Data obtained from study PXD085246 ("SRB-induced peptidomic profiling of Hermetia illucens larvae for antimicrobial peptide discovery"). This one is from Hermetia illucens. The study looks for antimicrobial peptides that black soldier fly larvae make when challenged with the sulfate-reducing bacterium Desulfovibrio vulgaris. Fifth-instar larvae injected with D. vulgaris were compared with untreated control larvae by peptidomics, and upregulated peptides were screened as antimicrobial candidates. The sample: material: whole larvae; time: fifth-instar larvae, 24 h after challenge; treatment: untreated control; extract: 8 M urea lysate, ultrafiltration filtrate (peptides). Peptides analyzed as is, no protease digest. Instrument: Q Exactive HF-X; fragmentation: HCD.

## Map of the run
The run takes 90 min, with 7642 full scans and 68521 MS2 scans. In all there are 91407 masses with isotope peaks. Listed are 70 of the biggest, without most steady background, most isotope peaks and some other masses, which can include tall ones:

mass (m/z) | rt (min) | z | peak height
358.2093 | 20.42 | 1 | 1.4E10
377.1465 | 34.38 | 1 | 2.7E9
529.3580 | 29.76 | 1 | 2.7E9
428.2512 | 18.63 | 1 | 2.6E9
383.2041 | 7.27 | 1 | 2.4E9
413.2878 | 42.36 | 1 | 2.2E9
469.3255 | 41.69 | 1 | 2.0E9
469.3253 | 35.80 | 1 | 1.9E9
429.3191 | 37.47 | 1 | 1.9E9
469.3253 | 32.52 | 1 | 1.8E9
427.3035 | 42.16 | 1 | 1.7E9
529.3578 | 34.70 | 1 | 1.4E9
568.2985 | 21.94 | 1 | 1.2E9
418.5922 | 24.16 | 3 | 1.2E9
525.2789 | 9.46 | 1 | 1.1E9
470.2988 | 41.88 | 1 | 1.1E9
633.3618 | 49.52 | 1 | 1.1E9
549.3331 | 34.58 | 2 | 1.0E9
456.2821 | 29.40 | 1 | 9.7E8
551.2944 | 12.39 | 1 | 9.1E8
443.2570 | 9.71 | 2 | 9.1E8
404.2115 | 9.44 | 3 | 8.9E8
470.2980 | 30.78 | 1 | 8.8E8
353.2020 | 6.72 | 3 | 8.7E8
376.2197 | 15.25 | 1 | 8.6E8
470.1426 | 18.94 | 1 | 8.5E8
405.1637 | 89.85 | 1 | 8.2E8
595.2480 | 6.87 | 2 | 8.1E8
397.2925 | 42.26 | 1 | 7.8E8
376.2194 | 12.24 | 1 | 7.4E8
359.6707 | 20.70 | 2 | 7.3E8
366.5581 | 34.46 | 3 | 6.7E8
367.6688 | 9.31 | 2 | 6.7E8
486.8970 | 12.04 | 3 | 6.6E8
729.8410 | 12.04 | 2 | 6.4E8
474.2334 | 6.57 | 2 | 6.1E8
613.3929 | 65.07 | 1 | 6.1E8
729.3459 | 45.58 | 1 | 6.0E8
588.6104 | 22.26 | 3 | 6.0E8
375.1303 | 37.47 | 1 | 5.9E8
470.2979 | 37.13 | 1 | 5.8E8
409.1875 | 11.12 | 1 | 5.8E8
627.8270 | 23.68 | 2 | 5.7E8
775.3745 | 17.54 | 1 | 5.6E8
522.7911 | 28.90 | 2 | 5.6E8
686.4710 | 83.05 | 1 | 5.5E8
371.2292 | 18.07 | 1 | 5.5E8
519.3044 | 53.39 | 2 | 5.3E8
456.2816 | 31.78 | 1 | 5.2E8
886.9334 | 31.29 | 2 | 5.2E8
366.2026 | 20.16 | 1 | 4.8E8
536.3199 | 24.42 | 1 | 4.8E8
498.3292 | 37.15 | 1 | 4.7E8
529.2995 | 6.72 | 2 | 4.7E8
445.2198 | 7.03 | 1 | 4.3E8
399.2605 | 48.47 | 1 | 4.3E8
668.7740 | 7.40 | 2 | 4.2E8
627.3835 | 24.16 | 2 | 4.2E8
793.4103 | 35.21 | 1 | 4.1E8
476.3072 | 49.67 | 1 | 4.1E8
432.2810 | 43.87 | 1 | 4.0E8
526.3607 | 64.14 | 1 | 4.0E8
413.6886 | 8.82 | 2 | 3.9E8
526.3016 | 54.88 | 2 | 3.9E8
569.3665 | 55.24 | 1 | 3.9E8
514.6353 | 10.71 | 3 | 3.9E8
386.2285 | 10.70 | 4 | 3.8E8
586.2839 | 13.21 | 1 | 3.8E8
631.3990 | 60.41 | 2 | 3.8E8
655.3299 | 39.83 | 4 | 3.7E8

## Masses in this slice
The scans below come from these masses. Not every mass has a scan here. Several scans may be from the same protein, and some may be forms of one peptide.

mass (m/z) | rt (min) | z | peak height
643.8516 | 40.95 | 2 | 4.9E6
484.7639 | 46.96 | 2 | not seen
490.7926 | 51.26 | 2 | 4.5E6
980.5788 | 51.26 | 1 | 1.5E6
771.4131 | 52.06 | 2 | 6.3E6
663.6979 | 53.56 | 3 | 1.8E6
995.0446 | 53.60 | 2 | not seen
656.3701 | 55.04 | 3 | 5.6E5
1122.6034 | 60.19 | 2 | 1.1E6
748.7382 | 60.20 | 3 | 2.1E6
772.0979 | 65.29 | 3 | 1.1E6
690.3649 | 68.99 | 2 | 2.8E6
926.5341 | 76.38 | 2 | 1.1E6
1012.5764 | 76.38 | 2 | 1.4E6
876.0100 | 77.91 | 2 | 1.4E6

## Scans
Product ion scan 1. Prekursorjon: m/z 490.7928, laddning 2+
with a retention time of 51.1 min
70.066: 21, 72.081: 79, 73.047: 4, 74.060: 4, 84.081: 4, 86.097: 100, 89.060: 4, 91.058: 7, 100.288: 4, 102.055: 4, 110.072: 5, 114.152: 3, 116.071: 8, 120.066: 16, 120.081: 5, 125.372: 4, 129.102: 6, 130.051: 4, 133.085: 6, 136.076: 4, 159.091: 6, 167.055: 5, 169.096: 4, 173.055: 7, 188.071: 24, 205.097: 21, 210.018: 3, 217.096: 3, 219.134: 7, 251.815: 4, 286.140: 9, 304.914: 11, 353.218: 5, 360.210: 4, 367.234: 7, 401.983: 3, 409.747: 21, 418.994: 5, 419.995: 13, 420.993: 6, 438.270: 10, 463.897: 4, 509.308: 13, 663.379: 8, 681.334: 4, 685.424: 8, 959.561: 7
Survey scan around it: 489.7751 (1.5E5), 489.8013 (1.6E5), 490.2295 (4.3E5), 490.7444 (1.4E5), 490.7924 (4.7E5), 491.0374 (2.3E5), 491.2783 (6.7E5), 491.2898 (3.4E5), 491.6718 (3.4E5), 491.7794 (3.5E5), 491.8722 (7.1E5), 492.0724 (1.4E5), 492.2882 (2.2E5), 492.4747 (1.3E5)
Putative peptide: APVVAAPGVVT - 0.98
From: Uncharacterized protein (HERILL_LOCUS5709, A0A7R8ULE1)
Peak assignments: 72.081 -> imm V, 70.066 -> imm P, 120.066 -> y1, 509.308 -> b6, 438.270 -> b5, 663.379 -> b8, 219.134 -> y2, 367.234 -> b4, 353.218 -> int. PGVV, 169.096 -> b2, 74.060 -> imm T, 102.055 -> y1-18

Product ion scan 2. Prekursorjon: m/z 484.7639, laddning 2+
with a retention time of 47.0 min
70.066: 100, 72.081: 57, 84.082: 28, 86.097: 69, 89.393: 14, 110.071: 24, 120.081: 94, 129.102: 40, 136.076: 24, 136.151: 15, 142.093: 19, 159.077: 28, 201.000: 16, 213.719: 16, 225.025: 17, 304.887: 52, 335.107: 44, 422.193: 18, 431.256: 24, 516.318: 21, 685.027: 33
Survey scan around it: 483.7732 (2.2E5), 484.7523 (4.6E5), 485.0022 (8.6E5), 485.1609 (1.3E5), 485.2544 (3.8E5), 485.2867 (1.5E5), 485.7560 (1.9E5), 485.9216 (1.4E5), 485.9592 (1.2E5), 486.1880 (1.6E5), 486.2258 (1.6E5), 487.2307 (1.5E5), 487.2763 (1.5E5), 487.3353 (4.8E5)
Putative peptide: none found

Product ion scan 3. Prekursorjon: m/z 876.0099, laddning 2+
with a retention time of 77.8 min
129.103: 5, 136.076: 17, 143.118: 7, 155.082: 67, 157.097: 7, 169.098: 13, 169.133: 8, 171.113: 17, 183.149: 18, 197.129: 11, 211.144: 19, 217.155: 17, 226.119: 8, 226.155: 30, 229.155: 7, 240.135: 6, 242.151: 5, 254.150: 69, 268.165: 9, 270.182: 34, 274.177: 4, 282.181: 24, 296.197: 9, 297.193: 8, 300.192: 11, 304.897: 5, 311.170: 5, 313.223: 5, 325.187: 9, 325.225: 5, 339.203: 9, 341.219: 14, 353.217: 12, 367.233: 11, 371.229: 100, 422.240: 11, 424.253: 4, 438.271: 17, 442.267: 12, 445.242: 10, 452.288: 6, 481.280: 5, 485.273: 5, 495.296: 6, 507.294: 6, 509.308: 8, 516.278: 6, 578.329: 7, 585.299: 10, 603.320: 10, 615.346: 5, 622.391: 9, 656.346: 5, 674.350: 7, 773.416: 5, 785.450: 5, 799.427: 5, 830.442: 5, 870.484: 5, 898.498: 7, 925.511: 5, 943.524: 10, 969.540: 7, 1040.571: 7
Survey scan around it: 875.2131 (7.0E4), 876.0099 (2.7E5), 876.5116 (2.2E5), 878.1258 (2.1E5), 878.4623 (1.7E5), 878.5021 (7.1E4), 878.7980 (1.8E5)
Putative peptide: GIVAPLAYSAPVVAAPGVV - 0.99
From: Uncharacterized protein (HERILL_LOCUS5709, A0A7R8ULE1)
Peak assignments: 371.229 -> y4, 254.150 -> int. PGV, 270.182 -> b3, 282.181 -> int. APL, 438.271 -> b5, 217.155 -> y2, 136.076 -> imm Y, 171.113 -> b2, 341.219 -> b4, 442.267 -> y5, 353.217 -> y4-18, 367.233 -> int. APVV, 445.242 -> int. PLAY, 943.524 -> b10, 622.391 -> b7, 339.203 -> int. VAAP, 268.165 -> int. VAP, 325.187 -> int. APGV, 296.197 -> int. PVV, 226.119 -> int. APG, 1040.571 -> b11, 143.118 -> a2, 240.135 -> int. AAP, 785.450 -> b8, 313.223 -> a4, 242.151 -> int. VAA, 925.511 -> b10-18, 274.177 -> y3

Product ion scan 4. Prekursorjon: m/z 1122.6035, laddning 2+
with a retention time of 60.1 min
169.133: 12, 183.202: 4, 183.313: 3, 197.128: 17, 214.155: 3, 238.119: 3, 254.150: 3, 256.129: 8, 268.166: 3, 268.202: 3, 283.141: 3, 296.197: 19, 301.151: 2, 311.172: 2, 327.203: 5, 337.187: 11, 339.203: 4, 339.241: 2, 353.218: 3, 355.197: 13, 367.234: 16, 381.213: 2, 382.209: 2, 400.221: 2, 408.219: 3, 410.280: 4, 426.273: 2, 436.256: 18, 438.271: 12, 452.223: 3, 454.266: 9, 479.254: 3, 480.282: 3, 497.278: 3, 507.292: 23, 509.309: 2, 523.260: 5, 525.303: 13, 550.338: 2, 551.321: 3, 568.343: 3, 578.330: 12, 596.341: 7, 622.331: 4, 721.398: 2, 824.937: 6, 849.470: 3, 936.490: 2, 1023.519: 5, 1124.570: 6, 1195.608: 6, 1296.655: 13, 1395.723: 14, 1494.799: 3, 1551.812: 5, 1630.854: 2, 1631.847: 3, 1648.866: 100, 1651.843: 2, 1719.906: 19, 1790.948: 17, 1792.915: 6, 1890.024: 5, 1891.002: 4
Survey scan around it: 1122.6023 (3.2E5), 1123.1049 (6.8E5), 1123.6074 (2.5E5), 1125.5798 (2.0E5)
Putative peptide: SAPVVAAPGVVTATSSQVVARNY - 0.99
From: Uncharacterized protein (HERILL_LOCUS5709, A0A7R8ULE1)
Peak assignments: 1648.866 -> y16, 507.292 -> b6-18, 1719.906 -> y17, 296.197 -> int. PVV, 436.256 -> b5-18, 197.128 -> int. PV, 1790.948 -> y18, 367.234 -> int. APVV, 525.303 -> b6, 1296.655 -> y12, 355.197 -> b4, 169.133 -> int. PV-28, 438.271 -> int. PVVAA, 578.330 -> b7-18, 337.187 -> b4-18, 454.266 -> b5, 256.129 -> b3, 596.341 -> b7, 1124.570 -> y10, 824.937 -> y16^2, 1195.608 -> y11, 523.260 -> y4, 327.203 -> a4, 1551.812 -> y15, 1890.024 -> y19, 1023.519 -> y9, 339.203 -> int. VAAP, 622.331 -> y5, 254.150 -> int. PGV, 1631.847 -> y16-17, 268.166 -> int. APV, 353.218 -> int. PGVV, 238.119 -> b3-18, 568.343 -> a7, 452.223 -> y3, 1494.799 -> y14, 936.490 -> y8, 426.273 -> a5, 1630.854 -> y16-18, 721.398 -> y6

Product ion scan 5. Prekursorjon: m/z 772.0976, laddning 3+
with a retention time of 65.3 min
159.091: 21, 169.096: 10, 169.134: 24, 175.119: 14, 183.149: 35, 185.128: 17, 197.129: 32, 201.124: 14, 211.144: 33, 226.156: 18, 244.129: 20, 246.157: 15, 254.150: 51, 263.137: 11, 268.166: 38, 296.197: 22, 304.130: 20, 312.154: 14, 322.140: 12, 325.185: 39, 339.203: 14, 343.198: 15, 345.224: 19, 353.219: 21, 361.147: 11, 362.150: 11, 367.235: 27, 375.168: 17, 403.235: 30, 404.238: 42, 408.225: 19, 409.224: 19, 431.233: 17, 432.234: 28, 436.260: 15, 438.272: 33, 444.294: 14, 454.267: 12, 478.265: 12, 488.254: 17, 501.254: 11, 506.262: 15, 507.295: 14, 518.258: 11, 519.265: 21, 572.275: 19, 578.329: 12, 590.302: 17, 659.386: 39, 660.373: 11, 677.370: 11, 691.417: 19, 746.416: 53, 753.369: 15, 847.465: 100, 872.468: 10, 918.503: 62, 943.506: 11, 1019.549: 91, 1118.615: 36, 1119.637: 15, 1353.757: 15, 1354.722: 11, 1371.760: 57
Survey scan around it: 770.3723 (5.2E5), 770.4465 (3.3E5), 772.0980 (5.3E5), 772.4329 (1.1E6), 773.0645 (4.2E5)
Putative peptide: LAYSAPVVAAPGVVTATSSQVVAR - 0.99
From: Uncharacterized protein (HERILL_LOCUS5709, A0A7R8ULE1)
Peak assignments: 847.465 -> y8, 1019.549 -> y10, 918.503 -> y9, 1371.760 -> y14, 746.416 -> y7, 254.150 -> int. PGV, 325.185 -> int. APGV, 659.386 -> y6, 268.166 -> int. APV, 1118.615 -> y11, 438.272 -> int. PVVAA, 367.235 -> int. APVV, 296.197 -> int. PVV, 353.219 -> int. PGVV, 304.130 -> int. AYS-18, 345.224 -> y3, 185.128 -> b2, 488.254 -> b5-18, 506.262 -> b5, 1353.757 -> y14-18, 246.157 -> y2, 175.119 -> y1, 339.203 -> int. VAAP, 444.294 -> y4, 322.140 -> int. AYS, 478.265 -> a5, 454.267 -> int. PGVVT

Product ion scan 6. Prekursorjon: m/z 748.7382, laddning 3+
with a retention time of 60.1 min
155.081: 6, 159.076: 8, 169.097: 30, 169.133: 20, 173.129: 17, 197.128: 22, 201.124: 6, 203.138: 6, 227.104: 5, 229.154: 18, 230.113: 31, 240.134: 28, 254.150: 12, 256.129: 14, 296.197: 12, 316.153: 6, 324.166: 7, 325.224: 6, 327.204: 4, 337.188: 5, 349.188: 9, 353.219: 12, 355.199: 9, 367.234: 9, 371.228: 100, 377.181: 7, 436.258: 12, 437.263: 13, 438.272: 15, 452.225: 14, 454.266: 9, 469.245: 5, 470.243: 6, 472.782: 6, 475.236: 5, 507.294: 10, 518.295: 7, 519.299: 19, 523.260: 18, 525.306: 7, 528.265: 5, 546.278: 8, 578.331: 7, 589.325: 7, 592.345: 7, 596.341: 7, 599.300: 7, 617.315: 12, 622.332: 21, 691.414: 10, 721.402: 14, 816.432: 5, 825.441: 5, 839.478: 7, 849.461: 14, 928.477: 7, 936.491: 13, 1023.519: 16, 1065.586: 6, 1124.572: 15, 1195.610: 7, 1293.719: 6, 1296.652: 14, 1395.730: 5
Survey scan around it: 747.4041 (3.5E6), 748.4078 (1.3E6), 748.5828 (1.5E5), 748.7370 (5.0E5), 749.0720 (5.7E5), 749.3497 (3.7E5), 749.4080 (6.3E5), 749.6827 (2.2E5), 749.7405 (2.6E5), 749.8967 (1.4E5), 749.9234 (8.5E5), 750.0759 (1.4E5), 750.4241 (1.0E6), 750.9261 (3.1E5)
Same neutral mass as scan 4, in a different charge state and at about the same time. Recurring here: scan 4's y4, y5, y6, y8, y9, y10, y11 and y12.
Putative peptide: SAPVVAAPGVVTATSSQVVARNY - 0.99
From: Uncharacterized protein (HERILL_LOCUS5709, A0A7R8ULE1)
Peak assignments: 371.228 -> int. VVTA, 240.134 -> int. AAP, 622.332 -> y5, 523.260 -> y4, 1023.519 -> y9, 438.272 -> int. PVVAA, 1124.572 -> y10, 721.402 -> y6, 1296.652 -> y12, 849.461 -> y7, 256.129 -> b3, 452.225 -> y3, 936.491 -> y8, 254.150 -> int. PGV, 353.219 -> int. PGVV, 296.197 -> int. PVV, 436.258 -> b5-18, 507.294 -> b6-18, 355.199 -> b4, 454.266 -> b5, 367.234 -> int. APVV, 159.076 -> b2, 596.341 -> b7, 578.331 -> b7-18, 525.306 -> b6, 1195.610 -> y11, 337.188 -> b4-18, 1395.730 -> b16, 816.432 -> y16-17^2, 327.204 -> a4

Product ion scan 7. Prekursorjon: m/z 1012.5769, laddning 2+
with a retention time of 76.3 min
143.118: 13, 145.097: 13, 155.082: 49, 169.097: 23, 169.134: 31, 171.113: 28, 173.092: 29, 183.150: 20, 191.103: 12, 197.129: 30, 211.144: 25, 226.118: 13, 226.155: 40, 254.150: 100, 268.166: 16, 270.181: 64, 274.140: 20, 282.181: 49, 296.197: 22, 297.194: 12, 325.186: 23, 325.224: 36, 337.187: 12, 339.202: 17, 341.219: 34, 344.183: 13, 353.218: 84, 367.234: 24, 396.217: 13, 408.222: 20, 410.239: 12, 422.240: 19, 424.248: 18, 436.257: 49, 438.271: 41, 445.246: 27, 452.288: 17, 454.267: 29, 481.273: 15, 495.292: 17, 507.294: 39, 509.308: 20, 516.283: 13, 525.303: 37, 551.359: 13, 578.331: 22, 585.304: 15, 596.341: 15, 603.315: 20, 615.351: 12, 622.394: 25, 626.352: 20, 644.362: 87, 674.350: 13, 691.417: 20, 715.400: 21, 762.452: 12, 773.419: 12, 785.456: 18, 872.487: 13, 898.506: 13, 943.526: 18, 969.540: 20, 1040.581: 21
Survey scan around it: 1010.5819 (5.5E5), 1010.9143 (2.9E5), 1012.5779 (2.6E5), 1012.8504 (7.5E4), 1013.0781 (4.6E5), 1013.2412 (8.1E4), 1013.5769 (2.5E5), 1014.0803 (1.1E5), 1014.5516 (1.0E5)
Relative to scan 3, this peptide measures about 273.13 Da heavier. Recurring here: scan 3's b2, b3, b4, b5, b7, b8, b10 and b11. Shifted by that mass: scan 3's y4 to 644.362 (y7 here), y5 to 715.400 (y8 here).
Putative peptide: GIVAPLAYSAPVVAAPGVVTAT - 0.99
From: Uncharacterized protein (HERILL_LOCUS5709, A0A7R8ULE1)
Peak assignments: 254.150 -> int. PGV, 644.362 -> y7, 353.218 -> int. APLA, 270.181 -> b3, 282.181 -> int. APL, 438.271 -> b5, 525.303 -> int. PGVVTA, 341.219 -> b4, 454.267 -> int. PGVVT, 173.092 -> y2-18, 171.113 -> b2, 445.246 -> int. PLAY, 622.394 -> b7, 367.234 -> int. APVV, 325.186 -> int. APGV, 296.197 -> int. PVV, 1040.581 -> b11, 715.400 -> y8, 626.352 -> y7-18, 274.140 -> y3-18, 603.315 -> int. PLAYSA, 943.526 -> b10, 785.456 -> b8, 339.202 -> int. VAAP, 268.166 -> int. VAP, 226.118 -> int. APG, 551.359 -> b6, 143.118 -> a2, 872.487 -> b9, 191.103 -> y2

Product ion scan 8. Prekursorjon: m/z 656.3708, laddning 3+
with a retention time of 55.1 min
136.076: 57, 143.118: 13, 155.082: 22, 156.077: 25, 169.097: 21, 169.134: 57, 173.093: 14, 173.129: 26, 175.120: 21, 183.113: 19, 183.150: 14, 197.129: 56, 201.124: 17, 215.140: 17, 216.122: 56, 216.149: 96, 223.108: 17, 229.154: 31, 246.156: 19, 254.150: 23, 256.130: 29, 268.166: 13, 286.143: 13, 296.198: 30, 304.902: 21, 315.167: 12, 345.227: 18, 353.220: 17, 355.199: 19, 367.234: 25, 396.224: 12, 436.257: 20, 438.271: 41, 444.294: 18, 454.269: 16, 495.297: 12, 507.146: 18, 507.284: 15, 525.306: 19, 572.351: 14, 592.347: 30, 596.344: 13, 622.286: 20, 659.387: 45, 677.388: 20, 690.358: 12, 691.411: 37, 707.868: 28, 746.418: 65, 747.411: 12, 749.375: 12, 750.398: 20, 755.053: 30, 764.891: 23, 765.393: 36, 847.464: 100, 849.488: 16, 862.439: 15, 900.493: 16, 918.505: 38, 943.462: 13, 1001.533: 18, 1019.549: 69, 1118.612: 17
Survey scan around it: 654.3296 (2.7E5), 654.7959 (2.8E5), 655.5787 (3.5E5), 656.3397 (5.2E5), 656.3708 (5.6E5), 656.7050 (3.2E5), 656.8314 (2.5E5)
Against scan 4, this peptide measures about 277.10 Da lighter. Recurring here: that scan's b3, b4, b5, b6 and b7. Moved by the same mass: scan 4's y3 to 175.120 (y1 here), y4 to 246.156 (y2 here), y5 to 345.227 (y3 here), y6 to 444.294 (y4 here), y8 to 659.387 (y6 here).
Putative peptide: SAPVVAAPGVVTATSSQVVAR - 0.99
From: Uncharacterized protein (HERILL_LOCUS5709, A0A7R8ULE1)
Peak assignments: 847.464 -> y8, 1019.549 -> y10, 746.418 -> y7, 659.387 -> y6, 438.271 -> int. PVVAA, 918.505 -> y9, 296.198 -> int. PVV, 256.130 -> b3, 367.234 -> int. APVV, 254.150 -> int. PGV, 175.120 -> y1, 677.388 -> y14-18^2, 436.257 -> b5-18, 246.156 -> y2, 355.199 -> b4, 525.306 -> b6, 444.294 -> y4, 345.227 -> y3, 1001.533 -> y10-18, 1118.612 -> y11, 353.220 -> int. PGVV, 849.488 -> b10, 900.493 -> y9-18, 454.269 -> b5, 572.351 -> y5, 268.166 -> int. APV, 596.344 -> b7, 315.167 -> int. SQV

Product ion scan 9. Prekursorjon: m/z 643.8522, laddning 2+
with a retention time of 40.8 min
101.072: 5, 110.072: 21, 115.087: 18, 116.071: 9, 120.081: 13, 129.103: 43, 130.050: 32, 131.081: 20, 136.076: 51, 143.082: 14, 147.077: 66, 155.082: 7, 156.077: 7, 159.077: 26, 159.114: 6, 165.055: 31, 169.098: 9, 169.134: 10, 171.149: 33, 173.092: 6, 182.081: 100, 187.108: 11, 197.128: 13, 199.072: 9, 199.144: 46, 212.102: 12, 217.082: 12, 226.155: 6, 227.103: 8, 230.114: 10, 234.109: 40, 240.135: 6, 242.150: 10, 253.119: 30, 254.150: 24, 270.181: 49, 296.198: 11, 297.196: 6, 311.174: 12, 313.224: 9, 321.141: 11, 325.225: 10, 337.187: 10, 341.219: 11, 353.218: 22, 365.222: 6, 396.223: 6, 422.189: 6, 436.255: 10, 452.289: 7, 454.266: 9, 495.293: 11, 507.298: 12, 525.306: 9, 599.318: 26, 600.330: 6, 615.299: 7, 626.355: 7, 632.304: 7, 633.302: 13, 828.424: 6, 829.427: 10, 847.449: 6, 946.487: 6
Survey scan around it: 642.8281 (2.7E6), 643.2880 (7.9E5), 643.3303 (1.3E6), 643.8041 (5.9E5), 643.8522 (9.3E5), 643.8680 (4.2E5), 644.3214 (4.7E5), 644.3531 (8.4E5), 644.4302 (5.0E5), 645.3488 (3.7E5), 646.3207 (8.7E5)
Putative peptide: VVAAPGVVTATSSQ - 0.99
From: Uncharacterized protein (HERILL_LOCUS5709, A0A7R8ULE1)
Peak assignments: 147.077 -> y1, 270.181 -> b3, 199.144 -> b2, 234.109 -> y2, 171.149 -> a2, 130.050 -> y1-17, 254.150 -> int. PGV, 353.218 -> int. PGVV, 217.082 -> y2-17, 495.293 -> b6, 321.141 -> y3, 341.219 -> b4, 242.150 -> int. VAA, 313.224 -> a4, 525.306 -> int. PGVVTA, 454.266 -> int. PGVVT, 240.135 -> int. AAP, 422.189 -> y4, 946.487 -> y10, 101.072 -> imm Q

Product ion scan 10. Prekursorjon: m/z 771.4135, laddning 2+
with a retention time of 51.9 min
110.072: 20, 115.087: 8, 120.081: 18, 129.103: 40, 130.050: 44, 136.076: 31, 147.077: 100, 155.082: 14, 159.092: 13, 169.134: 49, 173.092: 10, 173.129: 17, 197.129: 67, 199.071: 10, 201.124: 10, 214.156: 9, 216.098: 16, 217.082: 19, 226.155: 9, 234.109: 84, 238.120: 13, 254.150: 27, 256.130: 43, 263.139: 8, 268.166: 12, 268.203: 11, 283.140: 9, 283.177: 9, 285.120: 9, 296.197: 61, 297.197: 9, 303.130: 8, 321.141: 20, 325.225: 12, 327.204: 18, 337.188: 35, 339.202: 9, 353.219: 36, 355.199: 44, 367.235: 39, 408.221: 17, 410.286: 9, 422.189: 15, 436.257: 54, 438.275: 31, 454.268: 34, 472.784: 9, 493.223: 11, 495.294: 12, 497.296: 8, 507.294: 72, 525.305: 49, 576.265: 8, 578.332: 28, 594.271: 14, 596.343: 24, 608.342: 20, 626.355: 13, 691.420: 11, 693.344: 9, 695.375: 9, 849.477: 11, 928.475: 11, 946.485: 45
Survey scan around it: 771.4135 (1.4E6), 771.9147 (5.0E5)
Compared with scan 9, the neutral mass is about 255.12 Da heavier. The peaks in common include that scan's y1, y2, y3, y4 and y10. Shifted by that mass: scan 9's b2 to 454.268 (b5 here), b3 to 525.305 (b6 here), b4 to 596.343 (b7 here).
Putative peptide: SAPVVAAPGVVTATSSQ - 0.99
From: Uncharacterized protein (HERILL_LOCUS5709, A0A7R8ULE1)
Peak assignments: 147.077 -> y1, 234.109 -> y2, 507.294 -> b6-18, 197.129 -> int. PV, 296.197 -> int. PVV, 436.257 -> b5-18, 525.305 -> b6, 169.134 -> int. PV-28, 946.485 -> y10, 355.199 -> b4, 130.050 -> y1-17, 256.130 -> b3, 367.235 -> int. APVV, 353.219 -> int. PGVV, 337.188 -> b4-18, 454.268 -> b5, 438.275 -> int. PVVAA, 578.332 -> b7-18, 254.150 -> int. PGV, 596.343 -> b7, 321.141 -> y3, 217.082 -> y2-17, 327.204 -> a4, 173.129 -> int. VT-28, 216.098 -> y2-18, 422.189 -> y4, 594.271 -> y6, 155.082 -> int. PG, 238.120 -> b3-18, 268.166 -> int. APV, 493.223 -> y5, 849.477 -> b10, 928.475 -> y10-18, 173.092 -> int. TA, 201.124 -> int. VT, 693.344 -> y7, 339.202 -> int. VAAP, 576.265 -> y6-18, 303.130 -> y3-18

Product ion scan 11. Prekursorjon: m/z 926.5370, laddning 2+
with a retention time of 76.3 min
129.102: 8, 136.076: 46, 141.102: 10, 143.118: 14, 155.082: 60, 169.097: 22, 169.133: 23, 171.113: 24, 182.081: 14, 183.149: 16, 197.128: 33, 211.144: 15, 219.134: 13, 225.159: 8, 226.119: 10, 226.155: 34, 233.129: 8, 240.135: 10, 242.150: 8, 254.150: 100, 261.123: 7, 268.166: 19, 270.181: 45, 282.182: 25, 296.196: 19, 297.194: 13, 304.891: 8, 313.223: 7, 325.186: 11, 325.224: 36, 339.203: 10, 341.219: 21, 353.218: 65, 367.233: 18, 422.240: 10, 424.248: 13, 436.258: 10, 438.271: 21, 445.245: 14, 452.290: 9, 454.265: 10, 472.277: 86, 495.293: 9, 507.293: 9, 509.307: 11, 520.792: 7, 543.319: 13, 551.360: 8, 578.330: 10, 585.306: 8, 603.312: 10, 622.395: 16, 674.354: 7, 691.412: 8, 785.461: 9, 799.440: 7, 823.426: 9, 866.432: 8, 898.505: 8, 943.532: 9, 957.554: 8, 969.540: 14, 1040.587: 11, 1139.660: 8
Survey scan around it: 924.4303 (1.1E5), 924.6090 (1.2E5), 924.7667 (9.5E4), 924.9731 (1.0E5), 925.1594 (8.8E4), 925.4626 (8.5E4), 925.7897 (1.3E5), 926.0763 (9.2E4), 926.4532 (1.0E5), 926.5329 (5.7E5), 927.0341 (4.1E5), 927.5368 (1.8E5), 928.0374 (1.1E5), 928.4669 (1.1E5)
Against scan 3, this peptide measures about 101.05 Da heavier. The peaks in common include scan 3's b2, b3, b4, b5, b7, b8, b10 and b11. Shifted by that mass: that scan's y4 to 472.277 (y5 here), y5 to 543.319 (y6 here).
Putative peptide: GIVAPLAYSAPVVAAPGVVT - 0.99
From: Uncharacterized protein (HERILL_LOCUS5709, A0A7R8ULE1)
Peak assignments: 254.150 -> int. PGV, 472.277 -> y5, 353.218 -> int. APLA, 136.076 -> imm Y, 270.181 -> b3, 282.182 -> int. APL, 171.113 -> b2, 341.219 -> b4, 438.271 -> b5, 296.196 -> int. PVV, 268.166 -> int. VAP, 367.233 -> int. APVV, 622.395 -> b7, 445.245 -> int. PLAY, 143.118 -> a2, 543.319 -> y6, 219.134 -> y2, 1040.587 -> b11, 325.186 -> int. APGV, 339.203 -> int. VAAP, 240.135 -> int. AAP, 226.119 -> int. APG, 603.312 -> int. PLAYSA, 454.265 -> y5-18, 785.461 -> b8, 943.532 -> b10, 551.360 -> b6, 242.150 -> int. VAA, 1139.660 -> b12, 313.223 -> a4

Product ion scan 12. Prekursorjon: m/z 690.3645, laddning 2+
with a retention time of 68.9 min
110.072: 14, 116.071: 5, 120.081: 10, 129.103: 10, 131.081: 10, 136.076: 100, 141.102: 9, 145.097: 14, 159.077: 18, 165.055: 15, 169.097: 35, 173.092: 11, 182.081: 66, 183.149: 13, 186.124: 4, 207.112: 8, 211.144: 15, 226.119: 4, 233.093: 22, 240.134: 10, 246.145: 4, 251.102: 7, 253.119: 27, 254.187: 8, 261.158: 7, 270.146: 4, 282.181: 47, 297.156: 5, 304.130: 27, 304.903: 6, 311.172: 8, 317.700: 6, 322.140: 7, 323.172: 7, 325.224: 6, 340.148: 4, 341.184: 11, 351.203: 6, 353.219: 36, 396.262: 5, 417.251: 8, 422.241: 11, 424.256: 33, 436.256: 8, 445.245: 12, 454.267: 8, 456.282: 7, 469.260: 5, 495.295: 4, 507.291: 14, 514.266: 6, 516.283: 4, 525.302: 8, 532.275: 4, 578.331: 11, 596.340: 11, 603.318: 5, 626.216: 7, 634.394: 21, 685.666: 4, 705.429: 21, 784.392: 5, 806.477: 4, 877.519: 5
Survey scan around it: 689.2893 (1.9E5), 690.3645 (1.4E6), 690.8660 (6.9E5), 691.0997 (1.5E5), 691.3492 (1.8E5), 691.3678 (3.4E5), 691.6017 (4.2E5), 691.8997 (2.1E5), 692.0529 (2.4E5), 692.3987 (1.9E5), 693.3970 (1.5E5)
Putative peptide: TAPAIAAPLAYSAY - 0.99
From: Uncharacterized protein (HERILL_LOCUS5709, A0A7R8ULE1)
Peak assignments: 136.076 -> imm Y, 182.081 -> y1, 282.181 -> int. PAI, 353.219 -> int. APAI, 424.256 -> int. PAIAA, 253.119 -> y2, 507.291 -> b6-18, 145.097 -> a2, 445.245 -> int. PLAY, 578.331 -> b7-18, 341.184 -> b4, 173.092 -> b2, 596.340 -> b7, 240.134 -> int. APA, 525.302 -> b6, 436.256 -> b5-18, 454.267 -> b5, 323.172 -> b4-18, 322.140 -> y3-18, 784.392 -> y7, 603.318 -> int. PLAYSA, 877.519 -> b10, 340.148 -> y3, 806.477 -> b9, 532.275 -> int. PLAYS, 270.146 -> b3

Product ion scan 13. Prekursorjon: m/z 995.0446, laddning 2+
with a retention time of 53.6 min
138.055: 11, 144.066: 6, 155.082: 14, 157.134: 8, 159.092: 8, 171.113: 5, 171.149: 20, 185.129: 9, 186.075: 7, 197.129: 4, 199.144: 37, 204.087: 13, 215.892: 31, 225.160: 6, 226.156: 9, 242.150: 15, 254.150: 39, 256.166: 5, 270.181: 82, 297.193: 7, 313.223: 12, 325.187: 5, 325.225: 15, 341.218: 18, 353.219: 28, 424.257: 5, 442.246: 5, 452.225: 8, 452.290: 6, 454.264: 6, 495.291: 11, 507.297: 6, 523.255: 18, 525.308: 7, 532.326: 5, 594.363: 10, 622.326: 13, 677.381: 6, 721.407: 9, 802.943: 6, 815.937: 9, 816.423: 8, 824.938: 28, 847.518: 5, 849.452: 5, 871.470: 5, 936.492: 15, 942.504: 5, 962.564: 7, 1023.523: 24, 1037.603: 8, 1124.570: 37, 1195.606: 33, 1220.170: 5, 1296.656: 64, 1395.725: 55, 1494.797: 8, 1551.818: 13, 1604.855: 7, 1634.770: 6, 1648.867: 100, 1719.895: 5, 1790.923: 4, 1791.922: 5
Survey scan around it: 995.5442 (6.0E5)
Compared with scan 4, this peptide measures about 255.12 Da lighter. The peaks in common include scan 4's y10, y11, y12, y14, y15, y16, y16^2 and y17. Shifted by that mass: that scan's b5 to 199.144 (b2 here), b6 to 270.181 (b3 here), b7 to 341.218 (b4 here).
Putative peptide: VVAAPGVVTATSSQVVARNY - 0.99
From: Uncharacterized protein (HERILL_LOCUS5709, A0A7R8ULE1)
Peak assignments: 1648.867 -> y16, 270.181 -> b3, 1296.656 -> y12, 1395.725 -> y13, 254.150 -> int. PGV, 199.144 -> b2, 1124.570 -> y10, 1195.606 -> y11, 353.219 -> int. PGVV, 824.938 -> y16^2, 1023.523 -> y9, 171.149 -> a2, 341.218 -> b4, 936.492 -> y8, 242.150 -> int. VAA, 155.082 -> int. PG, 1551.818 -> y15, 622.326 -> y5, 313.223 -> a4, 495.291 -> b6, 594.363 -> b7, 815.937 -> y16-18^2, 721.407 -> y6, 816.423 -> y16-17^2, 1494.797 -> y14, 452.225 -> y3, 525.308 -> int. PGVVTA, 454.264 -> int. PGVVT, 171.113 -> int. VA, 1719.895 -> y17, 849.452 -> y7, 325.187 -> int. APGV, 256.166 -> int. GVV

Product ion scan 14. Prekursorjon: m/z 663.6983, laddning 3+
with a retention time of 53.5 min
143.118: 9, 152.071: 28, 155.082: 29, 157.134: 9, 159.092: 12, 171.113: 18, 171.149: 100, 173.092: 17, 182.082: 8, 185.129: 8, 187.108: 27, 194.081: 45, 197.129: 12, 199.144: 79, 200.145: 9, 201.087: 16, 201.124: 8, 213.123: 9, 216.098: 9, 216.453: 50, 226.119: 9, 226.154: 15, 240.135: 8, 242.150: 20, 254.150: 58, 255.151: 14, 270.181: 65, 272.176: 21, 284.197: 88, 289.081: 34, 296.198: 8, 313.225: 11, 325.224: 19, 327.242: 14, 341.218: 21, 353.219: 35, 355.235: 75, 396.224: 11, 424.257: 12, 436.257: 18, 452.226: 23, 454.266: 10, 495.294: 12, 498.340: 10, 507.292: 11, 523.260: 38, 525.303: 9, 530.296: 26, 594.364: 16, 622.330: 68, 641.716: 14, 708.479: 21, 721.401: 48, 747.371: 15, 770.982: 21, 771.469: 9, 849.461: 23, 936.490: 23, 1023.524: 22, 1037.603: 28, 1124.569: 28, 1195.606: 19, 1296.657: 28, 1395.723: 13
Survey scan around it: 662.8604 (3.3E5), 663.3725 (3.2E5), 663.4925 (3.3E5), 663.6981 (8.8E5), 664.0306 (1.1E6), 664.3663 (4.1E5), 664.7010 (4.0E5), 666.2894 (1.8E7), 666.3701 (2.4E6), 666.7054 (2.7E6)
The same neutral mass as scan 13, in a different charge state and at about the same time. Recurring here: scan 13's y6, y7, y8, y9, y10, y11, y12 and y13.
Putative peptide: VVAAPGVVTATSSQVVARNY - 0.99
From: Uncharacterized protein (HERILL_LOCUS5709, A0A7R8ULE1)
Peak assignments: 171.149 -> a2, 199.144 -> b2, 622.330 -> y5, 270.181 -> b3, 254.150 -> int. PGV, 721.401 -> y6, 523.260 -> y4, 353.219 -> int. PGVV, 1296.657 -> y12, 1124.569 -> y10, 936.490 -> y8, 849.461 -> y7, 452.226 -> y3, 1023.524 -> y9, 341.218 -> b4, 242.150 -> int. VAA, 1195.606 -> y11, 594.364 -> b7, 1395.723 -> y13, 495.294 -> b6, 313.225 -> a4, 454.266 -> int. PGVVT, 200.145 -> b2+i, 525.303 -> int. PGVVTA, 226.119 -> int. APG, 182.082 -> y1, 240.135 -> int. AAP

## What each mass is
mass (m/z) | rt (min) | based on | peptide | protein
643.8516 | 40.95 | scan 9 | VVAAPGVVTATSSQ | Uncharacterized protein (A0A7R8ULE1)
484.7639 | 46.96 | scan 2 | unknown | -
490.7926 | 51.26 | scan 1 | APVVAAPGVVT | Uncharacterized protein (A0A7R8ULE1)
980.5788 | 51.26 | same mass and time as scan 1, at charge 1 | APVVAAPGVVT | Uncharacterized protein (A0A7R8ULE1)
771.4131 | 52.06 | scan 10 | SAPVVAAPGVVTATSSQ | Uncharacterized protein (A0A7R8ULE1)
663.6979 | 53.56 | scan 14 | VVAAPGVVTATSSQVVARNY | Uncharacterized protein (A0A7R8ULE1)
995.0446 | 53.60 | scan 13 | VVAAPGVVTATSSQVVARNY | Uncharacterized protein (A0A7R8ULE1)
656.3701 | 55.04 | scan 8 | SAPVVAAPGVVTATSSQVVAR | Uncharacterized protein (A0A7R8ULE1)
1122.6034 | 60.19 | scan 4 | SAPVVAAPGVVTATSSQVVARNY | Uncharacterized protein (A0A7R8ULE1)
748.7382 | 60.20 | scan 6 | SAPVVAAPGVVTATSSQVVARNY | Uncharacterized protein (A0A7R8ULE1)
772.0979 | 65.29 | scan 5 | LAYSAPVVAAPGVVTATSSQVVAR | Uncharacterized protein (A0A7R8ULE1)
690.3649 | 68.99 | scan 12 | TAPAIAAPLAYSAY | Uncharacterized protein (A0A7R8ULE1)
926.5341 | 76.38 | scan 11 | GIVAPLAYSAPVVAAPGVVT | Uncharacterized protein (A0A7R8ULE1)
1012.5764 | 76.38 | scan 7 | GIVAPLAYSAPVVAAPGVVTAT | Uncharacterized protein (A0A7R8ULE1)
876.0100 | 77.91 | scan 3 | GIVAPLAYSAPVVAAPGVV | Uncharacterized protein (A0A7R8ULE1)

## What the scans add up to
- Scans 1, 3, 4, 5, 6, 7, 8, 9, 10, 11, 12, 13 and 14: 11 peptides of Uncharacterized protein (HERILL_LOCUS5709, A0A7R8ULE1). These scans cover residues 20-50 and 67-80 of its 104 residues.